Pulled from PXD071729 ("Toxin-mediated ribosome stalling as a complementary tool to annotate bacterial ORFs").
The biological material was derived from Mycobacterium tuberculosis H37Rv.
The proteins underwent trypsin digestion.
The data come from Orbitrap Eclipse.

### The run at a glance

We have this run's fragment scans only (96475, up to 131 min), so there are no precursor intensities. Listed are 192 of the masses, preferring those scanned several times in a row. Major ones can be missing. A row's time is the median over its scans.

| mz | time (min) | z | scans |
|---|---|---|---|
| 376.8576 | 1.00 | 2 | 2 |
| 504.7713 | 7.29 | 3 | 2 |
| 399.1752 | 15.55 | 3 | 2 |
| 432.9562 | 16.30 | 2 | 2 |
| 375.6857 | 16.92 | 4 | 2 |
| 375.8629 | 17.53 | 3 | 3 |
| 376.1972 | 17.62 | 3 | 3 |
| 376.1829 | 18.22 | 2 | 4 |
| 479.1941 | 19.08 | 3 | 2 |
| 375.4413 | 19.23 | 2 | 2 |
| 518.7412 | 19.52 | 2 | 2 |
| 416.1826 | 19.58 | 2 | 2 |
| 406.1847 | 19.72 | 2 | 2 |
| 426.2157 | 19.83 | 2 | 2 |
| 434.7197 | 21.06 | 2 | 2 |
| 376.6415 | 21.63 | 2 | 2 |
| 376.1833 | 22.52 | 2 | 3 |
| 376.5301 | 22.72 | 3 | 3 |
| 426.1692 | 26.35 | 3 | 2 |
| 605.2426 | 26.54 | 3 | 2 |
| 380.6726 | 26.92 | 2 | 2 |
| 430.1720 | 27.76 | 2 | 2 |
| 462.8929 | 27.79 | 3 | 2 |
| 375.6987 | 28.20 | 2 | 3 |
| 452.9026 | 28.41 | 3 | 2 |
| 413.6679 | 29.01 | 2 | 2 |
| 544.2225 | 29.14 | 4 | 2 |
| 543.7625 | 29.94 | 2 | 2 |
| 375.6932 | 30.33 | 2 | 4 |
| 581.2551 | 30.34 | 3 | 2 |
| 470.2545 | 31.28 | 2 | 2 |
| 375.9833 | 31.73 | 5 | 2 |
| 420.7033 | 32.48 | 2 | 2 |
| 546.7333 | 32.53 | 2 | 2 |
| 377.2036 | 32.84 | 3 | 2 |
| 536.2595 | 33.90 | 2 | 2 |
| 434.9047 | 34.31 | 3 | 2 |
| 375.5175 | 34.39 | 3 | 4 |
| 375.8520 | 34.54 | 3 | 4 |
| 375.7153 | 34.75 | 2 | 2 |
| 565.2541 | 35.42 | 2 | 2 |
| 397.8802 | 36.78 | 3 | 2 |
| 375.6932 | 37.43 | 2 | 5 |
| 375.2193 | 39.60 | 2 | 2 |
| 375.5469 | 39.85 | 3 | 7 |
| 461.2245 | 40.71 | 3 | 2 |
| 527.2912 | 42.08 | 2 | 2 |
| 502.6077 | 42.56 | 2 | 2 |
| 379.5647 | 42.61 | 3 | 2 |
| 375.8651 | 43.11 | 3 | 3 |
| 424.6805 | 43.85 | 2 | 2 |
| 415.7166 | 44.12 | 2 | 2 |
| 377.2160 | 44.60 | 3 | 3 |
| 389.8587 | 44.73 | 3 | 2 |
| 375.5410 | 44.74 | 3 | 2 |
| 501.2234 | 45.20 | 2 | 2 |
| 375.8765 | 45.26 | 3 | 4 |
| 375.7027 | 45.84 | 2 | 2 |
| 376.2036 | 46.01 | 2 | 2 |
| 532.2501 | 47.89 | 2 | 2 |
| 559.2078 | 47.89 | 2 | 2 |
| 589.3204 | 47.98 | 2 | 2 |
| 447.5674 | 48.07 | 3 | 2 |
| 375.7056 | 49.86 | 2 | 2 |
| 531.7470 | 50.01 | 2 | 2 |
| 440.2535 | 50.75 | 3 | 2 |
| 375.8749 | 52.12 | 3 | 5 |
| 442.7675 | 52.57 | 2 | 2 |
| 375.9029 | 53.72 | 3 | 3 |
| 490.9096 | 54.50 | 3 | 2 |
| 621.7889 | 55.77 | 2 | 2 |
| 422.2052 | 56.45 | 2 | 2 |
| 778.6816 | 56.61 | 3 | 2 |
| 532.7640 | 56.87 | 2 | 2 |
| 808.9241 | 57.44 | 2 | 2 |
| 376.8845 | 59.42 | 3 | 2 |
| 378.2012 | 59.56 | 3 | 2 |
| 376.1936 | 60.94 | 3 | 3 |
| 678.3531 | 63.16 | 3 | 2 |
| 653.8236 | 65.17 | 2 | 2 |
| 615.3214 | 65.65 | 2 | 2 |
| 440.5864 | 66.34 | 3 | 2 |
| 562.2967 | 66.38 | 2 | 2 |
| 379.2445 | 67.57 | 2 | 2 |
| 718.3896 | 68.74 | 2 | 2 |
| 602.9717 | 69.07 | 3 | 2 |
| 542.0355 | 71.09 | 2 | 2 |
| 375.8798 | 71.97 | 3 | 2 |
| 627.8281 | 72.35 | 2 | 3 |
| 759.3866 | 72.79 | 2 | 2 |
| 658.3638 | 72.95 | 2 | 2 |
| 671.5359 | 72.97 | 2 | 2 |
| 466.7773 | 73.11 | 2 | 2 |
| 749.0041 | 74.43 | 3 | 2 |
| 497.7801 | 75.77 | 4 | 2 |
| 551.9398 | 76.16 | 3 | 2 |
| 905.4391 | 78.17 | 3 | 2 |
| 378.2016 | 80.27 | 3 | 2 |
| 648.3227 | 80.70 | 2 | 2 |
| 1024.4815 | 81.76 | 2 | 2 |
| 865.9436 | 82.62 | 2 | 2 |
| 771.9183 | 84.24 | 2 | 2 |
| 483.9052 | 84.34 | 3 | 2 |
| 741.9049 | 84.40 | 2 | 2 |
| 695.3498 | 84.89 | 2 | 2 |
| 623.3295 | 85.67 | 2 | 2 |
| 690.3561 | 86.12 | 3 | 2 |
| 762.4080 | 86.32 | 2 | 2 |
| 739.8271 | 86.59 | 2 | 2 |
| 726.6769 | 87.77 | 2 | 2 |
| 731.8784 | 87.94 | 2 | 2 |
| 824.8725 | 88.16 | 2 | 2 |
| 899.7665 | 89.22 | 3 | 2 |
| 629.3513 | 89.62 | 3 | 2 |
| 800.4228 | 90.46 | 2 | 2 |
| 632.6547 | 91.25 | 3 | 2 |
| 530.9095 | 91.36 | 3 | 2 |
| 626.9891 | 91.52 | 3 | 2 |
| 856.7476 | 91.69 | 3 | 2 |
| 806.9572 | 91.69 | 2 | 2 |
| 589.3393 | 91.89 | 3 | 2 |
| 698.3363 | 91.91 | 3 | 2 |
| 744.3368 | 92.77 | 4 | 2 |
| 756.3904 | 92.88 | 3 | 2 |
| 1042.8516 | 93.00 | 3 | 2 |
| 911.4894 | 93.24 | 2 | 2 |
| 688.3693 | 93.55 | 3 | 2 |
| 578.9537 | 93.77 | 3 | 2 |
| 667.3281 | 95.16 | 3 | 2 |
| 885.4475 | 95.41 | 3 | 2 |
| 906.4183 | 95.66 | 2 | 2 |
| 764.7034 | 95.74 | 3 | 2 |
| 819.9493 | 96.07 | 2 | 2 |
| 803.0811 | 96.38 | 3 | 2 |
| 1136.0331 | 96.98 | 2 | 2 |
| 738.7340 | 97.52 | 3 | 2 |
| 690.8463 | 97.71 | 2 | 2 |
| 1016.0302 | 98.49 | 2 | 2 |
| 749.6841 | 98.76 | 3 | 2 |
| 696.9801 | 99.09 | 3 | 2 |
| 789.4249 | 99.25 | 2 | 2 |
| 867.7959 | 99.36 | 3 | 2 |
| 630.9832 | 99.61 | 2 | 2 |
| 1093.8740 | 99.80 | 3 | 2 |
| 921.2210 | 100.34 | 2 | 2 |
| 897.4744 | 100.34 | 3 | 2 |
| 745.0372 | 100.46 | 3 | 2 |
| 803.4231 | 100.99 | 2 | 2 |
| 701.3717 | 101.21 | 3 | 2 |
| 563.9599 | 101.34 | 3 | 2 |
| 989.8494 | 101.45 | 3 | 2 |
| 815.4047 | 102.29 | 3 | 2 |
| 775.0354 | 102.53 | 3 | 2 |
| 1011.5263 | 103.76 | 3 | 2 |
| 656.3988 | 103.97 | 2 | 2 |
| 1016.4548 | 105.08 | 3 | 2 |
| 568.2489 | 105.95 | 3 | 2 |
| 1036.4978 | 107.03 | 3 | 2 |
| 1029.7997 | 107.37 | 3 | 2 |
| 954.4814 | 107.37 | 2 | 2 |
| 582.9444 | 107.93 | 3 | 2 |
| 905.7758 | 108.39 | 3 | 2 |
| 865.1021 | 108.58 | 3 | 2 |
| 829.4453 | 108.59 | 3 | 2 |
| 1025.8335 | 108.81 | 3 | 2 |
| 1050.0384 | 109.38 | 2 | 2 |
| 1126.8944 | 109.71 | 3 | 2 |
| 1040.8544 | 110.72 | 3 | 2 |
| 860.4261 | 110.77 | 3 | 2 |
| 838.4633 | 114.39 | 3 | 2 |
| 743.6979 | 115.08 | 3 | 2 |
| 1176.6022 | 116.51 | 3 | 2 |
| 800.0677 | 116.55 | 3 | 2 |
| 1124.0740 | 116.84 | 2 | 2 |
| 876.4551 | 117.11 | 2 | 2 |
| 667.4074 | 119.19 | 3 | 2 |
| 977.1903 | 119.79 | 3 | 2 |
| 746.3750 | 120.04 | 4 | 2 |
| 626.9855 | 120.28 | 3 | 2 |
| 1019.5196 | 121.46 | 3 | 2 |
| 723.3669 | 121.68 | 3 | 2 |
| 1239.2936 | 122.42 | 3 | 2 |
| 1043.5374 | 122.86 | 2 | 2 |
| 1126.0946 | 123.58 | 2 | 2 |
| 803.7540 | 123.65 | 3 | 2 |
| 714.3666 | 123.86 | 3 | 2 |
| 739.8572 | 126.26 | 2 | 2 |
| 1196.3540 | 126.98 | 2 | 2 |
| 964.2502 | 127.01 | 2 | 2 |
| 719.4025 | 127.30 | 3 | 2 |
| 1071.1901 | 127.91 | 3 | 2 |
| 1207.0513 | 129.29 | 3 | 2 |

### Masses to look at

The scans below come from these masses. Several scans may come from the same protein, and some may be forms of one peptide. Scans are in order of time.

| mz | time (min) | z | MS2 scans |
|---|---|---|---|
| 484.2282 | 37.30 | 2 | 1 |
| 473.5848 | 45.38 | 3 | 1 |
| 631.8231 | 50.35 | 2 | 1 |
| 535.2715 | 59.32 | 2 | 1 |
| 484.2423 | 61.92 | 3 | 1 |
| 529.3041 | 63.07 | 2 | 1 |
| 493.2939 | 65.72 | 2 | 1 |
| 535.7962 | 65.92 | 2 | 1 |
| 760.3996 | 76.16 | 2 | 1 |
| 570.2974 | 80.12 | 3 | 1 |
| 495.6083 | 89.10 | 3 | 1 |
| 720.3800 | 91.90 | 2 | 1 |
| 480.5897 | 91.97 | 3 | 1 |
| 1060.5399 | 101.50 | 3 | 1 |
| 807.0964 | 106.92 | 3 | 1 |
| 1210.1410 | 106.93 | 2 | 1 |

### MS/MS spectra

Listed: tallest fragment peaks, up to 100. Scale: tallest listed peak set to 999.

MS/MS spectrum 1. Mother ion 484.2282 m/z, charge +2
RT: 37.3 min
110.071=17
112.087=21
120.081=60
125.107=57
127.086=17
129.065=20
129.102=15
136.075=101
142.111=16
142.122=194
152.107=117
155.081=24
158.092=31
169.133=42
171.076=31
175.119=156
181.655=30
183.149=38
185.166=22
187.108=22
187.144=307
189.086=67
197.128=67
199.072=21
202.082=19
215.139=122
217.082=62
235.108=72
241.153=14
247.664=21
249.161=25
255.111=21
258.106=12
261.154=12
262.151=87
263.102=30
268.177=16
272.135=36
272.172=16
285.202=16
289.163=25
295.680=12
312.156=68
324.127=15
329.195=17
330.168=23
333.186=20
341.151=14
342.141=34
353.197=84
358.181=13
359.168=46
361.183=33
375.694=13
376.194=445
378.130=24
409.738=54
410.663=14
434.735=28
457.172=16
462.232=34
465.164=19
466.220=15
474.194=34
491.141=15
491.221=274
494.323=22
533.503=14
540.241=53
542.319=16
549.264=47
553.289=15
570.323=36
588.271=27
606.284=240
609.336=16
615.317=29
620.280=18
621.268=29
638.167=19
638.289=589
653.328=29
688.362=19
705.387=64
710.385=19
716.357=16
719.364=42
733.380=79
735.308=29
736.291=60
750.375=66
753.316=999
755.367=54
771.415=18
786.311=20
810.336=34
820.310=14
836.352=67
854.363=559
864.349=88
Peak identities: 753.316 y6, 638.289 y5, 854.363 y7, 376.194 y3, 187.144 a2, 491.221 y4, 175.119 y1, 215.139 b2, 235.108 int DF-CO, 312.156 b3-H2O, 197.128 b2-H2O, 836.352 y7-H2O, 189.086 int TD-CO, 217.082 int TD, 120.081 Imm-F, 736.291 y6-NH3, 359.168 y3-NH3, 272.135 y2-NH3, 474.194 y4-NH3, 158.092 y1-NH3, 263.102 int DF, 621.268 y5-NH3, 735.308 y6-H2O, 289.163 y2, 378.130 int DFD, 330.168 b3, 199.072 int TD-H2O, 112.087 Imm-R-NH3, 202.082 int SN, 465.164 int DFDS, 620.280 y5-H2O, 358.181 y3-H2O
Leading candidate: LTDFDSNR
Confidence: secure, 99%

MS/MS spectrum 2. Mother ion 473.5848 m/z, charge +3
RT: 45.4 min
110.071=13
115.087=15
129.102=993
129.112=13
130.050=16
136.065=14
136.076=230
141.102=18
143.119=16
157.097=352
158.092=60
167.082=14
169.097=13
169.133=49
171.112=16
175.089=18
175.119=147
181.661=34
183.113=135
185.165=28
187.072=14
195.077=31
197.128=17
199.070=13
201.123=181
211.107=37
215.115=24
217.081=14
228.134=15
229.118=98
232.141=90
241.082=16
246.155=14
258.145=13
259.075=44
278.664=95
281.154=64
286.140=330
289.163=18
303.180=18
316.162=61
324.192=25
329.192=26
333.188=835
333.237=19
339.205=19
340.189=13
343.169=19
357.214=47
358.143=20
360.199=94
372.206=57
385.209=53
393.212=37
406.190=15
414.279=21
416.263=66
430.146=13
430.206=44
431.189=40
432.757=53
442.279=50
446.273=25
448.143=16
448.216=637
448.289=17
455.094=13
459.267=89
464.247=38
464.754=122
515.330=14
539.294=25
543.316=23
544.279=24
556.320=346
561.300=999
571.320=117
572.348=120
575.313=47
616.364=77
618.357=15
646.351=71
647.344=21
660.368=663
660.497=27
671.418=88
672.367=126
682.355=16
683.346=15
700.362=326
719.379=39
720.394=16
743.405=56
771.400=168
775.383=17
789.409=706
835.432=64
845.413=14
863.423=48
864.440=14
Peak identities: 556.320 y5, 700.362 b6, 136.076 Imm-Y, 175.119 y1, 672.367 a6, 571.320 b5, 278.664 y5++, 360.199 y3, 232.141 y2, 459.267 y4, 835.432 a7, 158.092 y1-NH3, 442.279 b4, 863.423 b7, 719.379 y6, 329.192 b3, 539.294 y5-NH3, 215.115 y2-NH3, 414.279 a4, 343.169 y3-NH3, 682.355 b6-H2O, 845.413 b7-H2O, 129.112 a1
Leading candidate: RTAIEEYPVQGR
Confidence: secure, 99%
Probably mixed in: GVEVIDTGR [z=2] - 157.097 b2, 286.140 b3, 333.188 y3, 385.209 b4, 448.216 y4, 561.300 y5, 660.368 y6, 789.409 y7

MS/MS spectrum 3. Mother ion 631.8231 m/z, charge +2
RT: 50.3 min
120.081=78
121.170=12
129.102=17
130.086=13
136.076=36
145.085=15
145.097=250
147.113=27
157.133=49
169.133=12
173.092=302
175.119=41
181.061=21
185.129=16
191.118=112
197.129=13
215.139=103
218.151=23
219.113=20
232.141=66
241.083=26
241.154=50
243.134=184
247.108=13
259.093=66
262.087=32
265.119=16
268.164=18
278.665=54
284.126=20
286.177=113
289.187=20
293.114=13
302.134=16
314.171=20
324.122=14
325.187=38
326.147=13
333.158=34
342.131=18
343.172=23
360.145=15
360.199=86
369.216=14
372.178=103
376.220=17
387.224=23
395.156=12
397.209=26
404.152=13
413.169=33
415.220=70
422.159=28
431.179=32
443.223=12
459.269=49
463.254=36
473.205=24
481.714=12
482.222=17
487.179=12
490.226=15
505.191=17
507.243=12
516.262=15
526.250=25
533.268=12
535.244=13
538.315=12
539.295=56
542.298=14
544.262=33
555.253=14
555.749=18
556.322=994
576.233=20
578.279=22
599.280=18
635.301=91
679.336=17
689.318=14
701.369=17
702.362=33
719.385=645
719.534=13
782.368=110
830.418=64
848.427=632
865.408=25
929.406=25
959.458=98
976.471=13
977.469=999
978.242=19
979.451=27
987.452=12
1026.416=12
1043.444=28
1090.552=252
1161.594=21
Against scan 2, this peptide measures about 156.10 Da lighter. Shared peaks include scan 2's y1, y2, y3, y4, y5, y5++ and y6. Moved by the same mass: scan 2's b3 to 173.092 (b2 here), b4 to 286.177 (b3 here), b5 to 415.220 (b4 here), b6 to 544.262 (b5 here).
Peak identities: 977.469 y8, 556.322 y5, 719.385 y6, 848.427 y7, 173.092 b2, 1090.552 y9, 145.097 a2, 243.134 int IE, 286.177 b3, 215.139 int IE-CO, 372.178 int IEE, 959.458 y8-H2O, 360.199 y3, 415.220 b4, 232.141 y2, 259.093 int EE, 830.418 y7-H2O, 539.295 y5-NH3, 278.665 y5++, 157.133 int AI-CO, 459.269 y4, 175.119 y1, 325.187 int PVQ, 136.076 Imm-Y, 544.262 b5, 702.362 y6-NH3, 422.159 int EEY, 241.083 int EE-H2O, 397.209 b4-H2O, 526.250 b5-H2O, 387.224 a4, 343.172 y3-NH3, 1161.594 y10, 314.171 int AIE, 268.164 b3-H2O, 185.129 int AI, 265.119 int EY-CO, 689.318 b6-H2O, 535.244 int IEEY, 293.114 int EY, 197.129 int PV, 169.133 int PV-CO
Leading candidate: TAIEEYPVQGR
Confidence: secure, 99%
Probably mixed in: AFNM[Oxidation]FGDSSAAK [z=2] - 147.113 y1, 218.151 y2, 219.113 b2, 289.187 y3, 333.158 b3, 376.220 y4, 463.254 y5, 578.279 y6, 635.301 y7, 782.368 y8, 929.406 y9, 1043.444 y10

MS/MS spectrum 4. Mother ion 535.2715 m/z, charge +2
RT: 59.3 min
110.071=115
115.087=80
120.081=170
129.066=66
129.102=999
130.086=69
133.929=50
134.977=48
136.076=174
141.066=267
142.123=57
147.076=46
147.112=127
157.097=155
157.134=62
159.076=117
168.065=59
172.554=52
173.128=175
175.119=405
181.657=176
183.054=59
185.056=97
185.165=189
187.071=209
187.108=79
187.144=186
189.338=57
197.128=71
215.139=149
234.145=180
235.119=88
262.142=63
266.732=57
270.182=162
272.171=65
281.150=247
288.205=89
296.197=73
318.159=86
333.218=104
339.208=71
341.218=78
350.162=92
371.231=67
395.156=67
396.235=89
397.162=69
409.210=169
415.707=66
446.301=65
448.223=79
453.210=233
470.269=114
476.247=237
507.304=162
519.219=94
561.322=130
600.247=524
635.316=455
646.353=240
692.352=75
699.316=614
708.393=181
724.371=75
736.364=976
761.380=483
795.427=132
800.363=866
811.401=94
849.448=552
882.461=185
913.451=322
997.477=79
Peak identities: 129.102 a2, 736.364 y6-CH4SO, 800.363 y6, 699.316 y5, 849.448 y7-CH4SO, 600.247 y4, 635.316 y5-CH4SO, 175.119 y1, 913.451 y7, 453.210 y3, 136.076 Imm-Y, 270.182 b3, 157.097 b2, 350.162 y5++, 448.223 y7-H2O++, 371.231 b4
Leading candidate: GVLTVM[Oxidation]YDR
Confidence: secure, 99%
Probably mixed in: ADSSFDIVSK [z=2] - 147.112 y1, 187.071 b2, 234.145 y2, 446.301 y4, 561.322 y5, 708.393 y6, 795.427 y7, 882.461 y8

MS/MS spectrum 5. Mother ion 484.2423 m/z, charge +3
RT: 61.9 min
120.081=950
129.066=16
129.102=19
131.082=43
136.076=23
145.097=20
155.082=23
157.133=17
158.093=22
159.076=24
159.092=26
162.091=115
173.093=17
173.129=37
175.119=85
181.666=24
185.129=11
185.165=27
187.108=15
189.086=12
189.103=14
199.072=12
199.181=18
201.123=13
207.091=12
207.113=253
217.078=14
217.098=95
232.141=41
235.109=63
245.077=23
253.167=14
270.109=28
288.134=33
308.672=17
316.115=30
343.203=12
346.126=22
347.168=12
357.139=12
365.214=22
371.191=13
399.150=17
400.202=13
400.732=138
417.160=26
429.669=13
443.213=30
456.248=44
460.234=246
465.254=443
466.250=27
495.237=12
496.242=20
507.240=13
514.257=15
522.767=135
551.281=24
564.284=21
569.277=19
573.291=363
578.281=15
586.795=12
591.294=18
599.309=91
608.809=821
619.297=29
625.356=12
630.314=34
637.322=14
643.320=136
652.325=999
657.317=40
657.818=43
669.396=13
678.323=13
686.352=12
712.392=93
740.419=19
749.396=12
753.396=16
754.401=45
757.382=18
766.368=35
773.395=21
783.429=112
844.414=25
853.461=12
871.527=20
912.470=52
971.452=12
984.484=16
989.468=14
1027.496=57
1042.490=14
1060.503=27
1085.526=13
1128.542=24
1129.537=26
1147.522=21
Peak identities: 652.325 y12++, 120.081 Imm-F, 608.809 y11++, 465.254 y8++, 573.291 y10++, 207.113 a2, 460.234 y4, 400.732 y7++, 643.320 y12-H2O++, 522.767 y9++, 783.429 y7-NH3, 217.098 b2-H2O, 712.392 y6-NH3, 599.309 y5-NH3, 175.119 y1, 235.109 b2, 1027.496 y9-NH3, 912.470 y8-NH3, 456.248 y8-H2O++, 131.082 int SA-CO, 232.141 y2, 288.134 b3-H2O, 443.213 y4-NH3, 316.115 int DEA, 417.160 int ATDE, 1129.537 y10-NH3 isotope, 159.076 int SA, 1128.542 y10-NH3, 245.077 int DE, 155.082 int AT-H2O, 365.214 y6++, 158.093 y1-NH3, 346.126 int TDE, 564.284 y10-H2O++, 145.097 int AT-CO, 496.242 b9++, 157.133 int AL-CO, 173.093 int AT, 308.672 y5++, 514.257 y9-NH3++, 185.129 int AL
Leading candidate: FSATDEALRPMGR
Confidence: secure, 99%

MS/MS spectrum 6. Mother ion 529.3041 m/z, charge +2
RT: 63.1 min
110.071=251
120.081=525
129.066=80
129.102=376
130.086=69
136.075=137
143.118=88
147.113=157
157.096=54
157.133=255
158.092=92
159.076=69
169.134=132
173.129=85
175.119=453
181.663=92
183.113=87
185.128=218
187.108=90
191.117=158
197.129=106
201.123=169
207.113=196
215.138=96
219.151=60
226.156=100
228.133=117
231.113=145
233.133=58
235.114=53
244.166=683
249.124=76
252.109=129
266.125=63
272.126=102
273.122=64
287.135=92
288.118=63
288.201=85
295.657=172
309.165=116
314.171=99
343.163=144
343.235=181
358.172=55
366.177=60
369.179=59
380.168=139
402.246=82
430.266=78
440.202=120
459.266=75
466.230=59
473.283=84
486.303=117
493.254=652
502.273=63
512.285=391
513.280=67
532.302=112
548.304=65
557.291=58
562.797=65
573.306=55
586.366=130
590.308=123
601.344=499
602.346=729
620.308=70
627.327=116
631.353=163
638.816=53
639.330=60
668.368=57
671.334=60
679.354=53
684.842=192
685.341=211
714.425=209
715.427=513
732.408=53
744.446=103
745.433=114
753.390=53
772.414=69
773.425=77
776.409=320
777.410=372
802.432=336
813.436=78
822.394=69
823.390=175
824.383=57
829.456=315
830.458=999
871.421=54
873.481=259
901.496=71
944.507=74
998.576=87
Peak identities: 175.119 y1, 873.481 y8, 157.133 a2, 185.128 b2, 631.353 y6, 314.171 b3, 158.092 y1-NH3, 402.246 y3, 459.266 y4, 944.507 y9, 513.280 y5-NH3
Leading candidate: LAELTAGLNR
Confidence: probable, 90%
Probably mixed in: NHQLPPVGDVTSPVK [z=3] - 147.113 y1, 252.109 b2, 343.235 y3, 380.168 b3, 430.266 y4, 493.254 b4, 590.308 b5, 802.432 y8, 901.496 y9

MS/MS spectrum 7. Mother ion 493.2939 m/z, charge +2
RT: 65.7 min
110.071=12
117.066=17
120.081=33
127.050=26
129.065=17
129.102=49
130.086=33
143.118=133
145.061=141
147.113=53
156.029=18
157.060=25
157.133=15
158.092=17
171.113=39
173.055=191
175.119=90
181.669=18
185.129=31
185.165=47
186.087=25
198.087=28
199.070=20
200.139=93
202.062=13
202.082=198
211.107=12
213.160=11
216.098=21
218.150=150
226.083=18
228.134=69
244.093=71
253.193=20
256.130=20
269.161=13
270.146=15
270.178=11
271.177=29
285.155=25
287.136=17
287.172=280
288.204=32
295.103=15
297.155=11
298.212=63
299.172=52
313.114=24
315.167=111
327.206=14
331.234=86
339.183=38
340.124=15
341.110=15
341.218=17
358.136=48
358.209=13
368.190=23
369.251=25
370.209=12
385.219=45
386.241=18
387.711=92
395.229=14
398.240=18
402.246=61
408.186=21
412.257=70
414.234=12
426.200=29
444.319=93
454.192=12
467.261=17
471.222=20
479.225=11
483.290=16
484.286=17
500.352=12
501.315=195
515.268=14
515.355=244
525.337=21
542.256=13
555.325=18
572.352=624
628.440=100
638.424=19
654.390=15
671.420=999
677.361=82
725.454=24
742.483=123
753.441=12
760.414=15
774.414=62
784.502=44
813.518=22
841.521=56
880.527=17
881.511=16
Peak identities: 671.420 y6, 572.352 y5, 287.172 a4, 202.082 b3, 501.315 y4, 145.061 b2, 143.118 int GI-CO, 315.167 b4, 200.139 int NL-CO, 175.119 y1, 228.134 int NL, 402.246 y3, 841.521 y8, 185.165 int IV-CO, 385.219 y3-NH3, 784.502 y7, 171.113 int GI, 288.204 y2, 271.177 y2-NH3, 127.050 b2-H2O, 285.155 int AVN, 555.325 y5-NH3, 386.241 a5, 398.240 int AVNL, 484.286 p-H2O++, 341.218 int GIVA, 117.066 a2, 467.261 b6-H2O, 158.092 y1-NH3, 654.390 y6-NH3, 414.234 b5, 297.155 b4-H2O, 213.160 int IV
Leading candidate: SGGIVAVNLR
Confidence: secure, 99%
Probably mixed in: DGANIALIAK [z=2] - 147.113 y1, 173.055 b2, 218.150 y2, 244.093 b3, 331.234 y3, 358.136 b4, 444.319 y4, 471.222 b5, 515.355 y5, 542.256 b6, 628.440 y6, 742.483 y7, 813.518 y8

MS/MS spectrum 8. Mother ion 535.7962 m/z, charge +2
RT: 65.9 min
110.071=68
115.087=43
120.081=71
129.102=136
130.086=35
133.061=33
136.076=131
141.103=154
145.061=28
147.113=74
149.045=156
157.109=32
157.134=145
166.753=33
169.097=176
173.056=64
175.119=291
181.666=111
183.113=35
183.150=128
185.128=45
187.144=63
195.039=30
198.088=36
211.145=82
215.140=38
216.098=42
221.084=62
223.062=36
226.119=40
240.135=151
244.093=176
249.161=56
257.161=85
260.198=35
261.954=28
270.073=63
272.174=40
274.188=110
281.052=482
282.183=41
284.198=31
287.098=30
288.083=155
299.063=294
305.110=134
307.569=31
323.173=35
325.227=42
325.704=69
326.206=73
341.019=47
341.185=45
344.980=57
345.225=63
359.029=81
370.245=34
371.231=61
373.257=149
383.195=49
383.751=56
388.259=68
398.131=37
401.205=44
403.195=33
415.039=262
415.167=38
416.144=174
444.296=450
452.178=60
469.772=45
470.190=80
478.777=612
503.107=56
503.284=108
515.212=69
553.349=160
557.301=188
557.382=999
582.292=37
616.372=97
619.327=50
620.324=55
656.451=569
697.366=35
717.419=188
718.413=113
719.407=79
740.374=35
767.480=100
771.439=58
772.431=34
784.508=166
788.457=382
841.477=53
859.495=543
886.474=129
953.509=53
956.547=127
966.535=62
Peak identities: 175.119 y1, 557.301 y5, 157.134 a2, 886.474 y8, 274.188 y2, 257.161 y2-NH3, 345.225 y3, 771.439 y7, 383.195 b4-H2O, 185.128 b2, 401.205 b4, 157.109 y1-H2O
Leading candidate: ALDTLPDAVR
Confidence: probable, 90%
Probably mixed in: LPAATIDQLK [z=2] - 147.113 y1, 211.145 b2, 260.198 y2, 282.183 b3, 388.259 y3, 503.284 y4, 616.372 y5, 717.419 y6, 788.457 y7, 859.495 y8, 956.547 y9

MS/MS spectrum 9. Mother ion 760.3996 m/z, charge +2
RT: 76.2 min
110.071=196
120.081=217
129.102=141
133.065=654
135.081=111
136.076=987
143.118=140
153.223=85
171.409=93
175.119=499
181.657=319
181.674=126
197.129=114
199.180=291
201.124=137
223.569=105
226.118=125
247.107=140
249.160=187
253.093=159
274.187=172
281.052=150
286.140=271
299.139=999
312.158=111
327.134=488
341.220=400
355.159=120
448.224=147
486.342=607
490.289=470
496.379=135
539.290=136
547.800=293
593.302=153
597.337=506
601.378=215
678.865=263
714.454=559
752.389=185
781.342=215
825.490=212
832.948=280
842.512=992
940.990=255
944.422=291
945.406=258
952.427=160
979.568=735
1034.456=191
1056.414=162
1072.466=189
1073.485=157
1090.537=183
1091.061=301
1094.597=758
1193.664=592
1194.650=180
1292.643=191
Peak identities: 299.139 a2, 842.512 y7, 136.076 Imm-Y, 1094.597 y9, 979.568 y8, 486.342 y4, 1193.664 y10, 714.454 y6, 597.337 y10++, 175.119 y1, 327.134 b2, 490.289 y8++, 547.800 y9++, 678.865 y11++, 825.490 y7-NH3, 110.071 Imm-H, 1034.456 b8, 274.187 y2, 253.093 int DH, 539.290 y9-NH3++
Leading candidate: YYVDHQLDVIVR
Confidence: secure, 99%

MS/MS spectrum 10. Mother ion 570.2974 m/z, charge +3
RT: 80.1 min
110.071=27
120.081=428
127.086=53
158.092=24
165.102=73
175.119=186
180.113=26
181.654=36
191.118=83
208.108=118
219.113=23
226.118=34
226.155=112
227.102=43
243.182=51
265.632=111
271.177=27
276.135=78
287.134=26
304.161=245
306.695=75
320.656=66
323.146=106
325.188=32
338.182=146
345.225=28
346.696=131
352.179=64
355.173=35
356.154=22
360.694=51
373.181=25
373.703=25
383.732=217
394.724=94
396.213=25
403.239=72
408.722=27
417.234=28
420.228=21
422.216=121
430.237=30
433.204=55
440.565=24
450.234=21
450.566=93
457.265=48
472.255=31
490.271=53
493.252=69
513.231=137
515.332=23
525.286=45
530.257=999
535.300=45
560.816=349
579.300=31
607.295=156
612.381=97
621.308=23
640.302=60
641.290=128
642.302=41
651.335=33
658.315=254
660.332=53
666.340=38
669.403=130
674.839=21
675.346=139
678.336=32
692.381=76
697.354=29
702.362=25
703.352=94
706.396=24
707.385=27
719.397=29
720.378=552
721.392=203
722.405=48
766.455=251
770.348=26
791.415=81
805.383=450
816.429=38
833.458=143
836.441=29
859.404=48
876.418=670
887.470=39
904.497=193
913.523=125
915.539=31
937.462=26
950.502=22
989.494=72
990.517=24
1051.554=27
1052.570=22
Peak identities: 530.257 y4, 876.418 y7, 720.378 b7, 805.383 y6, 120.081 Imm-F, 658.315 y5, 304.161 y2, 904.497 b9, 175.119 y1, 607.295 b6, 833.458 b8, 513.231 y4-NH3, 641.290 y5-NH3, 422.216 b4, 265.632 y4++, 323.146 b3, 191.118 int AF-CO, 276.135 int FQ, 692.381 a7, 989.494 y8, 493.252 b5, 320.656 y5-H2O++, 352.179 b7-NH3++, 640.302 y5-H2O, 433.204 y3, 360.694 b7++, 859.404 y7-NH3, 227.102 int PE, 887.470 b9-NH3, 816.429 b8-NH3, 579.300 a6, 417.234 b8++, 110.071 Imm-H, 408.722 b8-NH3++, 287.134 y2-NH3, 702.362 b7-H2O, 158.092 a2, 219.113 int AF
Leading candidate: GQHVANLLAFQPEER
Confidence: secure, 99%
Probably mixed in: QPFPGPGLGIR [z=2] - 226.118 b2, 345.225 y3, 515.332 y5, 612.381 y6, 669.403 y7, 766.455 y8, 913.523 y9

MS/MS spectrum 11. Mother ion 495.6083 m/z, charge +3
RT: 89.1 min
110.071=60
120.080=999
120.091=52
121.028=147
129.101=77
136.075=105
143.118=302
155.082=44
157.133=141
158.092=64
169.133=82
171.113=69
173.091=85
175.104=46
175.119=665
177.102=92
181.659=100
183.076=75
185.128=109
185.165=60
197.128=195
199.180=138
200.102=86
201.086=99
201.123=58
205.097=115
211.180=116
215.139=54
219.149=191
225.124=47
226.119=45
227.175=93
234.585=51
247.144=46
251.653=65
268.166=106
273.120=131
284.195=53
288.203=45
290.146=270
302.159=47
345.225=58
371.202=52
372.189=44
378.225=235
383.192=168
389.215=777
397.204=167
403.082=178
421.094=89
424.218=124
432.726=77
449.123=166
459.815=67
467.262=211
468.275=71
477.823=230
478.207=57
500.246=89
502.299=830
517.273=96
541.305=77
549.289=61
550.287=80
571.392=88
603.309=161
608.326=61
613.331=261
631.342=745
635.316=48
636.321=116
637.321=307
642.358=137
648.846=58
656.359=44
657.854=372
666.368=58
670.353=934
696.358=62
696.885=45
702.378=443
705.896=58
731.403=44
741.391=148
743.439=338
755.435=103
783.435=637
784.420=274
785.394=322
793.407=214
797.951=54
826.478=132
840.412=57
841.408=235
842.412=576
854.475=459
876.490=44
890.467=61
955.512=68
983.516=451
Peak identities: 670.353 b6, 502.299 y4, 389.215 y3, 631.342 y5, 175.119 y1, 783.435 b7, 854.475 b8, 983.516 b9, 702.378 y6, 657.854 y11++, 143.118 a2, 290.146 y2, 613.331 y5-H2O, 157.133 int LA-CO, 642.358 a6, 826.478 a8, 273.120 y2-NH3, 185.128 int LA, 201.086 int AE, 500.246 int VRDE, 173.091 int AE-CO, 541.305 b5, 183.076 int AE-H2O, 171.113 b2, 251.653 y4++, 158.092 y1-NH3, 608.326 y10++, 648.846 y11-H2O++, 371.202 y3-H2O, 372.189 y3-NH3
Leading candidate: GIVRDELAEIVDR
Confidence: secure, 99%

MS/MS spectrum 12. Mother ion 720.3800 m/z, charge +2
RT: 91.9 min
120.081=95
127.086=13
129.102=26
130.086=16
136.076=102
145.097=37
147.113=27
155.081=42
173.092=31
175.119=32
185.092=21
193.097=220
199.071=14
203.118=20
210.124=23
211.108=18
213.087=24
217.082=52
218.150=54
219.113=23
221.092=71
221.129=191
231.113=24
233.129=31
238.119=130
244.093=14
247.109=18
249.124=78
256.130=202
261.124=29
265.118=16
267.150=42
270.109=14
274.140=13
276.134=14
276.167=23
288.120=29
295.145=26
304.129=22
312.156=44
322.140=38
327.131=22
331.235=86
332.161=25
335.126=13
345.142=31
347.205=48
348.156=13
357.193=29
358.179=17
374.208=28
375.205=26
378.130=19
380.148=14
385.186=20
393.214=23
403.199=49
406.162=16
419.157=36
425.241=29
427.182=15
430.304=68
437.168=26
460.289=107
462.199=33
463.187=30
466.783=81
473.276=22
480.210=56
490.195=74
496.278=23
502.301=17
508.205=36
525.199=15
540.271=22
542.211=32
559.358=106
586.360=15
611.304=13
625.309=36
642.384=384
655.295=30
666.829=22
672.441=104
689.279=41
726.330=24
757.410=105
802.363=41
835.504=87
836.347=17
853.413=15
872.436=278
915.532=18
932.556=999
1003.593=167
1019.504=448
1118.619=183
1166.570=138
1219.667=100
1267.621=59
Peak identities: 932.556 y8, 193.097 a2, 1118.619 y10, 1003.593 y9, 460.289 y4, 559.358 y5, 672.441 y6, 136.076 Imm-Y, 1219.667 y11, 835.504 y7, 466.783 y8++, 490.195 b5-H2O, 221.092 b2, 480.210 a5, 217.082 int TD, 347.205 y3, 322.140 b3, 508.205 b5, 419.157 b4-H2O, 175.119 y1, 233.129 int PY-CO, 288.120 int TDA, 261.124 int PY, 374.208 int PYL, 437.168 b4, 332.161 int APY, 276.167 y2, 304.129 b3-H2O, 473.276 int PYLV, 915.532 y8-NH3, 247.109 int YT-H2O, 502.301 y9++, 265.118 int YT, 586.360 int PYLVL, 380.148 int YTD, 270.109 int TDA-H2O, 199.071 int TD-H2O
Leading candidate: GYTDAPYLVLATR
Confidence: secure, 99%
Probably mixed in: ATTFFDDPDVLAK [z=2] - 147.113 y1, 173.092 b2, 218.150 y2, 274.140 b3, 331.235 y3, 430.304 y4, 642.384 y6, 757.410 y7, 872.436 y8, 1019.504 y9, 1166.570 y10, 1267.621 y11

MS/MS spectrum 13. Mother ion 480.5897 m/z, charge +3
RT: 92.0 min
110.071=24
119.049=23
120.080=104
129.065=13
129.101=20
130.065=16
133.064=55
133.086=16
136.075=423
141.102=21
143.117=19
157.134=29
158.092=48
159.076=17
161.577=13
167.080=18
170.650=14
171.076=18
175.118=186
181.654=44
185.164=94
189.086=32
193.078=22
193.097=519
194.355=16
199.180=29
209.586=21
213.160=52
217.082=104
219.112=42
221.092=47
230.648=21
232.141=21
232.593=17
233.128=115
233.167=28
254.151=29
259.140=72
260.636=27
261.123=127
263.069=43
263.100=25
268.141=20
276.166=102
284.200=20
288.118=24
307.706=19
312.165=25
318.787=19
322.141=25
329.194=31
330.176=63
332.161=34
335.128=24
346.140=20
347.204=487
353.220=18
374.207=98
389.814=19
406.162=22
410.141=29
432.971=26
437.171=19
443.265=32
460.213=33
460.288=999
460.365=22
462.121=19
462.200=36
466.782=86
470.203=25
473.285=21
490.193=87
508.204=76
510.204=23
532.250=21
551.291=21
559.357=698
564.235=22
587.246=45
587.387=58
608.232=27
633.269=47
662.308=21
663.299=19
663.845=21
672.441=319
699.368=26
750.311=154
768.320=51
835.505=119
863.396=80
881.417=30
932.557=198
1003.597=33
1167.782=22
The same neutral mass as scan 12, in a different charge state and at about the same time. The peaks in common include that scan's y3, y4, y5, y6, y7, y8, y8++ and y9.
Peak identities: 460.288 y4, 559.357 y5, 193.097 a2, 347.204 y3, 136.075 Imm-Y, 672.441 y6, 932.557 y8, 175.118 y1, 750.311 b7-H2O, 261.123 int PY, 835.505 y7, 233.128 int PY-CO, 217.082 int TD, 276.166 y2, 374.207 int PYL, 185.164 int LV-CO, 490.193 b5-H2O, 466.782 y8++, 863.396 b8-H2O, 508.204 b5, 259.140 y2-NH3, 330.176 y3-NH3, 213.160 int LV, 768.320 b7, 158.092 y1-NH3, 221.092 b2, 587.246 b6-H2O, 332.161 int APY, 1003.597 y9, 189.086 int TD-CO, 443.265 y4-NH3, 329.194 y3-H2O, 322.141 b3, 288.118 int TDA, 230.648 y4++, 437.171 b4
Leading candidate: GYTDAPYLVLATR
Confidence: secure, 99%

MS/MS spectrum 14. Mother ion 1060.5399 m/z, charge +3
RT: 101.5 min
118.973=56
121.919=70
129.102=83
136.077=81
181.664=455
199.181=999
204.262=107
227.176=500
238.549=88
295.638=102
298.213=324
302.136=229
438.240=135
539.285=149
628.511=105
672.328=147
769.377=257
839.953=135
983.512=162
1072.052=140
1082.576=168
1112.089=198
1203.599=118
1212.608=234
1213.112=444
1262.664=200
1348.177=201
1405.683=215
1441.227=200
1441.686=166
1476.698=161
Peak identities: 199.181 a2, 227.176 b2, 1213.112 y22++ isotope, 298.213 b3, 769.377 y7, 1212.608 y22++, 302.136 int DVS, 1405.683 y26++, 1348.177 y25++, 1441.227 y27++, 1082.576 y10, 983.512 y9, 1476.698 y28++, 539.285 y5, 438.240 y4, 1203.599 y22-H2O++, 129.102 y1-H2O, 136.077 Imm-Y
Leading candidate: IIAADGDVSDEDLIAREDVVVTITETGYAK with an M+1 precursor
Confidence: probable, 90%

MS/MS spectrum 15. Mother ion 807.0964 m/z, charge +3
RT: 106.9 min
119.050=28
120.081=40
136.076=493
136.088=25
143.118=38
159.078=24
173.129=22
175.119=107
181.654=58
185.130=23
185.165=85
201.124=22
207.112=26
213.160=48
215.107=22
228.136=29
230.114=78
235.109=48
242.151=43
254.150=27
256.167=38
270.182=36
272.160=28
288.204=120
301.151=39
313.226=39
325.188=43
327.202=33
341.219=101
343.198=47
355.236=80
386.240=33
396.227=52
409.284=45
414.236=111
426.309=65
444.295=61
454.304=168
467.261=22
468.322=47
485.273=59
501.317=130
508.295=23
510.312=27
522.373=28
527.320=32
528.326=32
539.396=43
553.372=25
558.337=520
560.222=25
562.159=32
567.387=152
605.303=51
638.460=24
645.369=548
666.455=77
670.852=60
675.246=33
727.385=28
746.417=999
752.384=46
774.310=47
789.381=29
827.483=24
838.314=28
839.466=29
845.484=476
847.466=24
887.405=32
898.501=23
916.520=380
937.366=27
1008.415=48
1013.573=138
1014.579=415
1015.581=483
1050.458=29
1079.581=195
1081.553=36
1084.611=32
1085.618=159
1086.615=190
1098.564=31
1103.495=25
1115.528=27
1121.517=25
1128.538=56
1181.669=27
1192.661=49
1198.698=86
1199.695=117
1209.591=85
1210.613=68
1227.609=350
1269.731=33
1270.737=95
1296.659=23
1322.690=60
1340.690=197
Peak identities: 746.417 y8, 645.369 y7, 558.337 y6, 136.076 Imm-Y, 845.484 y9, 916.520 y10, 1227.609 b12, 1340.690 b13, 1079.581 y11, 454.304 b5, 567.387 b6, 501.317 y5, 288.204 y2, 414.236 y9-H2O++, 175.119 y1, 341.219 b4, 185.165 a2, 1209.591 b12-H2O, 355.236 int GALI, 666.455 b7, 426.309 a5, 444.295 y4, 1322.690 b13-H2O, 1192.661 y12, 235.109 int YA, 213.160 b2, 539.396 a6, 242.151 int GAL, 313.226 a4, 270.182 b3, 327.202 int GGVI, 1098.564 b11, 228.136 int VGA, 272.160 int AVT, 254.150 int AVT-H2O, 207.112 int YA-CO, 827.483 y9-H2O, 638.460 a7, 185.130 int AL, 173.129 int VT-CO, 201.124 int VT
Leading candidate: LVGALIVDDDSELYAVTSGGGVIR
Confidence: secure, 99%
Probably mixed in: SAAIAIAPGPFVIDIR [z=2] - 159.078 b2, 230.114 b3, 343.198 b4, 527.320 b6, 1013.573 y9, 1084.611 y10

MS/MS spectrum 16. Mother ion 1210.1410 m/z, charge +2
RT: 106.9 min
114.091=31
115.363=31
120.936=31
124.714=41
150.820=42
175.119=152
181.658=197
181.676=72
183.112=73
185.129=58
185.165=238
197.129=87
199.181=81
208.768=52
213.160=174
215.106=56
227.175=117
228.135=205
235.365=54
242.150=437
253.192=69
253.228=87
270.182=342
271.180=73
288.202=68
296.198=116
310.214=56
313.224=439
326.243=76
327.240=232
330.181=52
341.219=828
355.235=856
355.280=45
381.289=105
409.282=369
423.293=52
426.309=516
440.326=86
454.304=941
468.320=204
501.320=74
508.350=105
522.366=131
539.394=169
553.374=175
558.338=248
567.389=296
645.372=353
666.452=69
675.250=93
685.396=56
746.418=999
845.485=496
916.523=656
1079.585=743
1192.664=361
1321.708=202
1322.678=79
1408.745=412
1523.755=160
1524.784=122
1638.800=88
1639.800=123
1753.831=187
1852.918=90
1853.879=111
Same neutral mass as scan 15, at another charge and at about the same time. The peaks in common include that scan's y5, y6, y7, y8, y9, y10, y11 and y12.
Peak identities: 746.418 y8, 454.304 b5, 355.235 int GALI, 341.219 b4, 1079.585 y11, 916.523 y10, 426.309 a5, 845.485 y9, 313.224 a4, 242.150 int GAL, 1408.745 y14, 1192.664 y12, 645.372 y7, 270.182 b3, 567.389 b6, 558.338 y6, 185.165 a2, 228.135 int VGA, 1321.708 y13, 1753.831 y17, 213.160 b2, 539.394 a6, 1523.755 y15, 175.119 y1, 1639.800 y16 isotope, 227.175 int LI, 1852.918 y18, 1638.800 y16, 199.181 int LI-CO, 1322.678 b13-H2O, 326.243 int LIV, 501.320 y5, 271.180 y2-NH3, 666.452 b7, 288.202 y2, 185.129 int AL
Leading candidate: LVGALIVDDDSELYAVTSGGGVIR
Confidence: secure, 99%

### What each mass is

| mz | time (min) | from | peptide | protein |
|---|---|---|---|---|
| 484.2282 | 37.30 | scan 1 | LTDFDSNR | gyrA |
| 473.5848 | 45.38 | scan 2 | RTAIEEYPVQGR | gyrA |
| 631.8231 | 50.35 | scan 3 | TAIEEYPVQGR | gyrA |
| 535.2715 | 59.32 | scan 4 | GVLTVM[Oxidation]YDR | gyrA |
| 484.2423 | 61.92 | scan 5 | FSATDEALRPMGR | gyrA |
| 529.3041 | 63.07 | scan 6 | LAELTAGLNR | lprN |
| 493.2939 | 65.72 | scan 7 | SGGIVAVNLR | gyrA |
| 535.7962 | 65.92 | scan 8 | ALDTLPDAVR | lprN |
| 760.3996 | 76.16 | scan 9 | YYVDHQLDVIVR | gyrA |
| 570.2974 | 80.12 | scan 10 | GQHVANLLAFQPEER | gyrA |
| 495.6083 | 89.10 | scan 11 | GIVRDELAEIVDR | gyrA |
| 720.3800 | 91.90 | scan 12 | GYTDAPYLVLATR | gyrA |
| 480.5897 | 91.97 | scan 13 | GYTDAPYLVLATR | gyrA |
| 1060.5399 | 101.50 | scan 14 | IIAADGDVSDEDLIAREDVVVTITETGYAK with an M+1 precursor | gyrA |
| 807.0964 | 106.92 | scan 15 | LVGALIVDDDSELYAVTSGGGVIR | gyrA |
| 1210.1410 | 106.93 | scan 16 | LVGALIVDDDSELYAVTSGGGVIR | gyrA |

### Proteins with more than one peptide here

- Scans 1, 2, 3, 4, 5, 7, 9, 10, 11, 12, 13, 14, 15 and 16: 12 peptides of DNA gyrase subunit A (gyrA, P9WG47). These scans cover residues 364-375, 477-489, 498-527, 593-607, 616-628, 637-654, 683-695, 734-745, 749-757 and 762-785 of its 838 residues.
- Scans 6 and 8: 2 peptides of Lipoprotein LprN (lprN, I6Y3P1). These scans cover residues 191-200 and 229-238 of its 384 residues.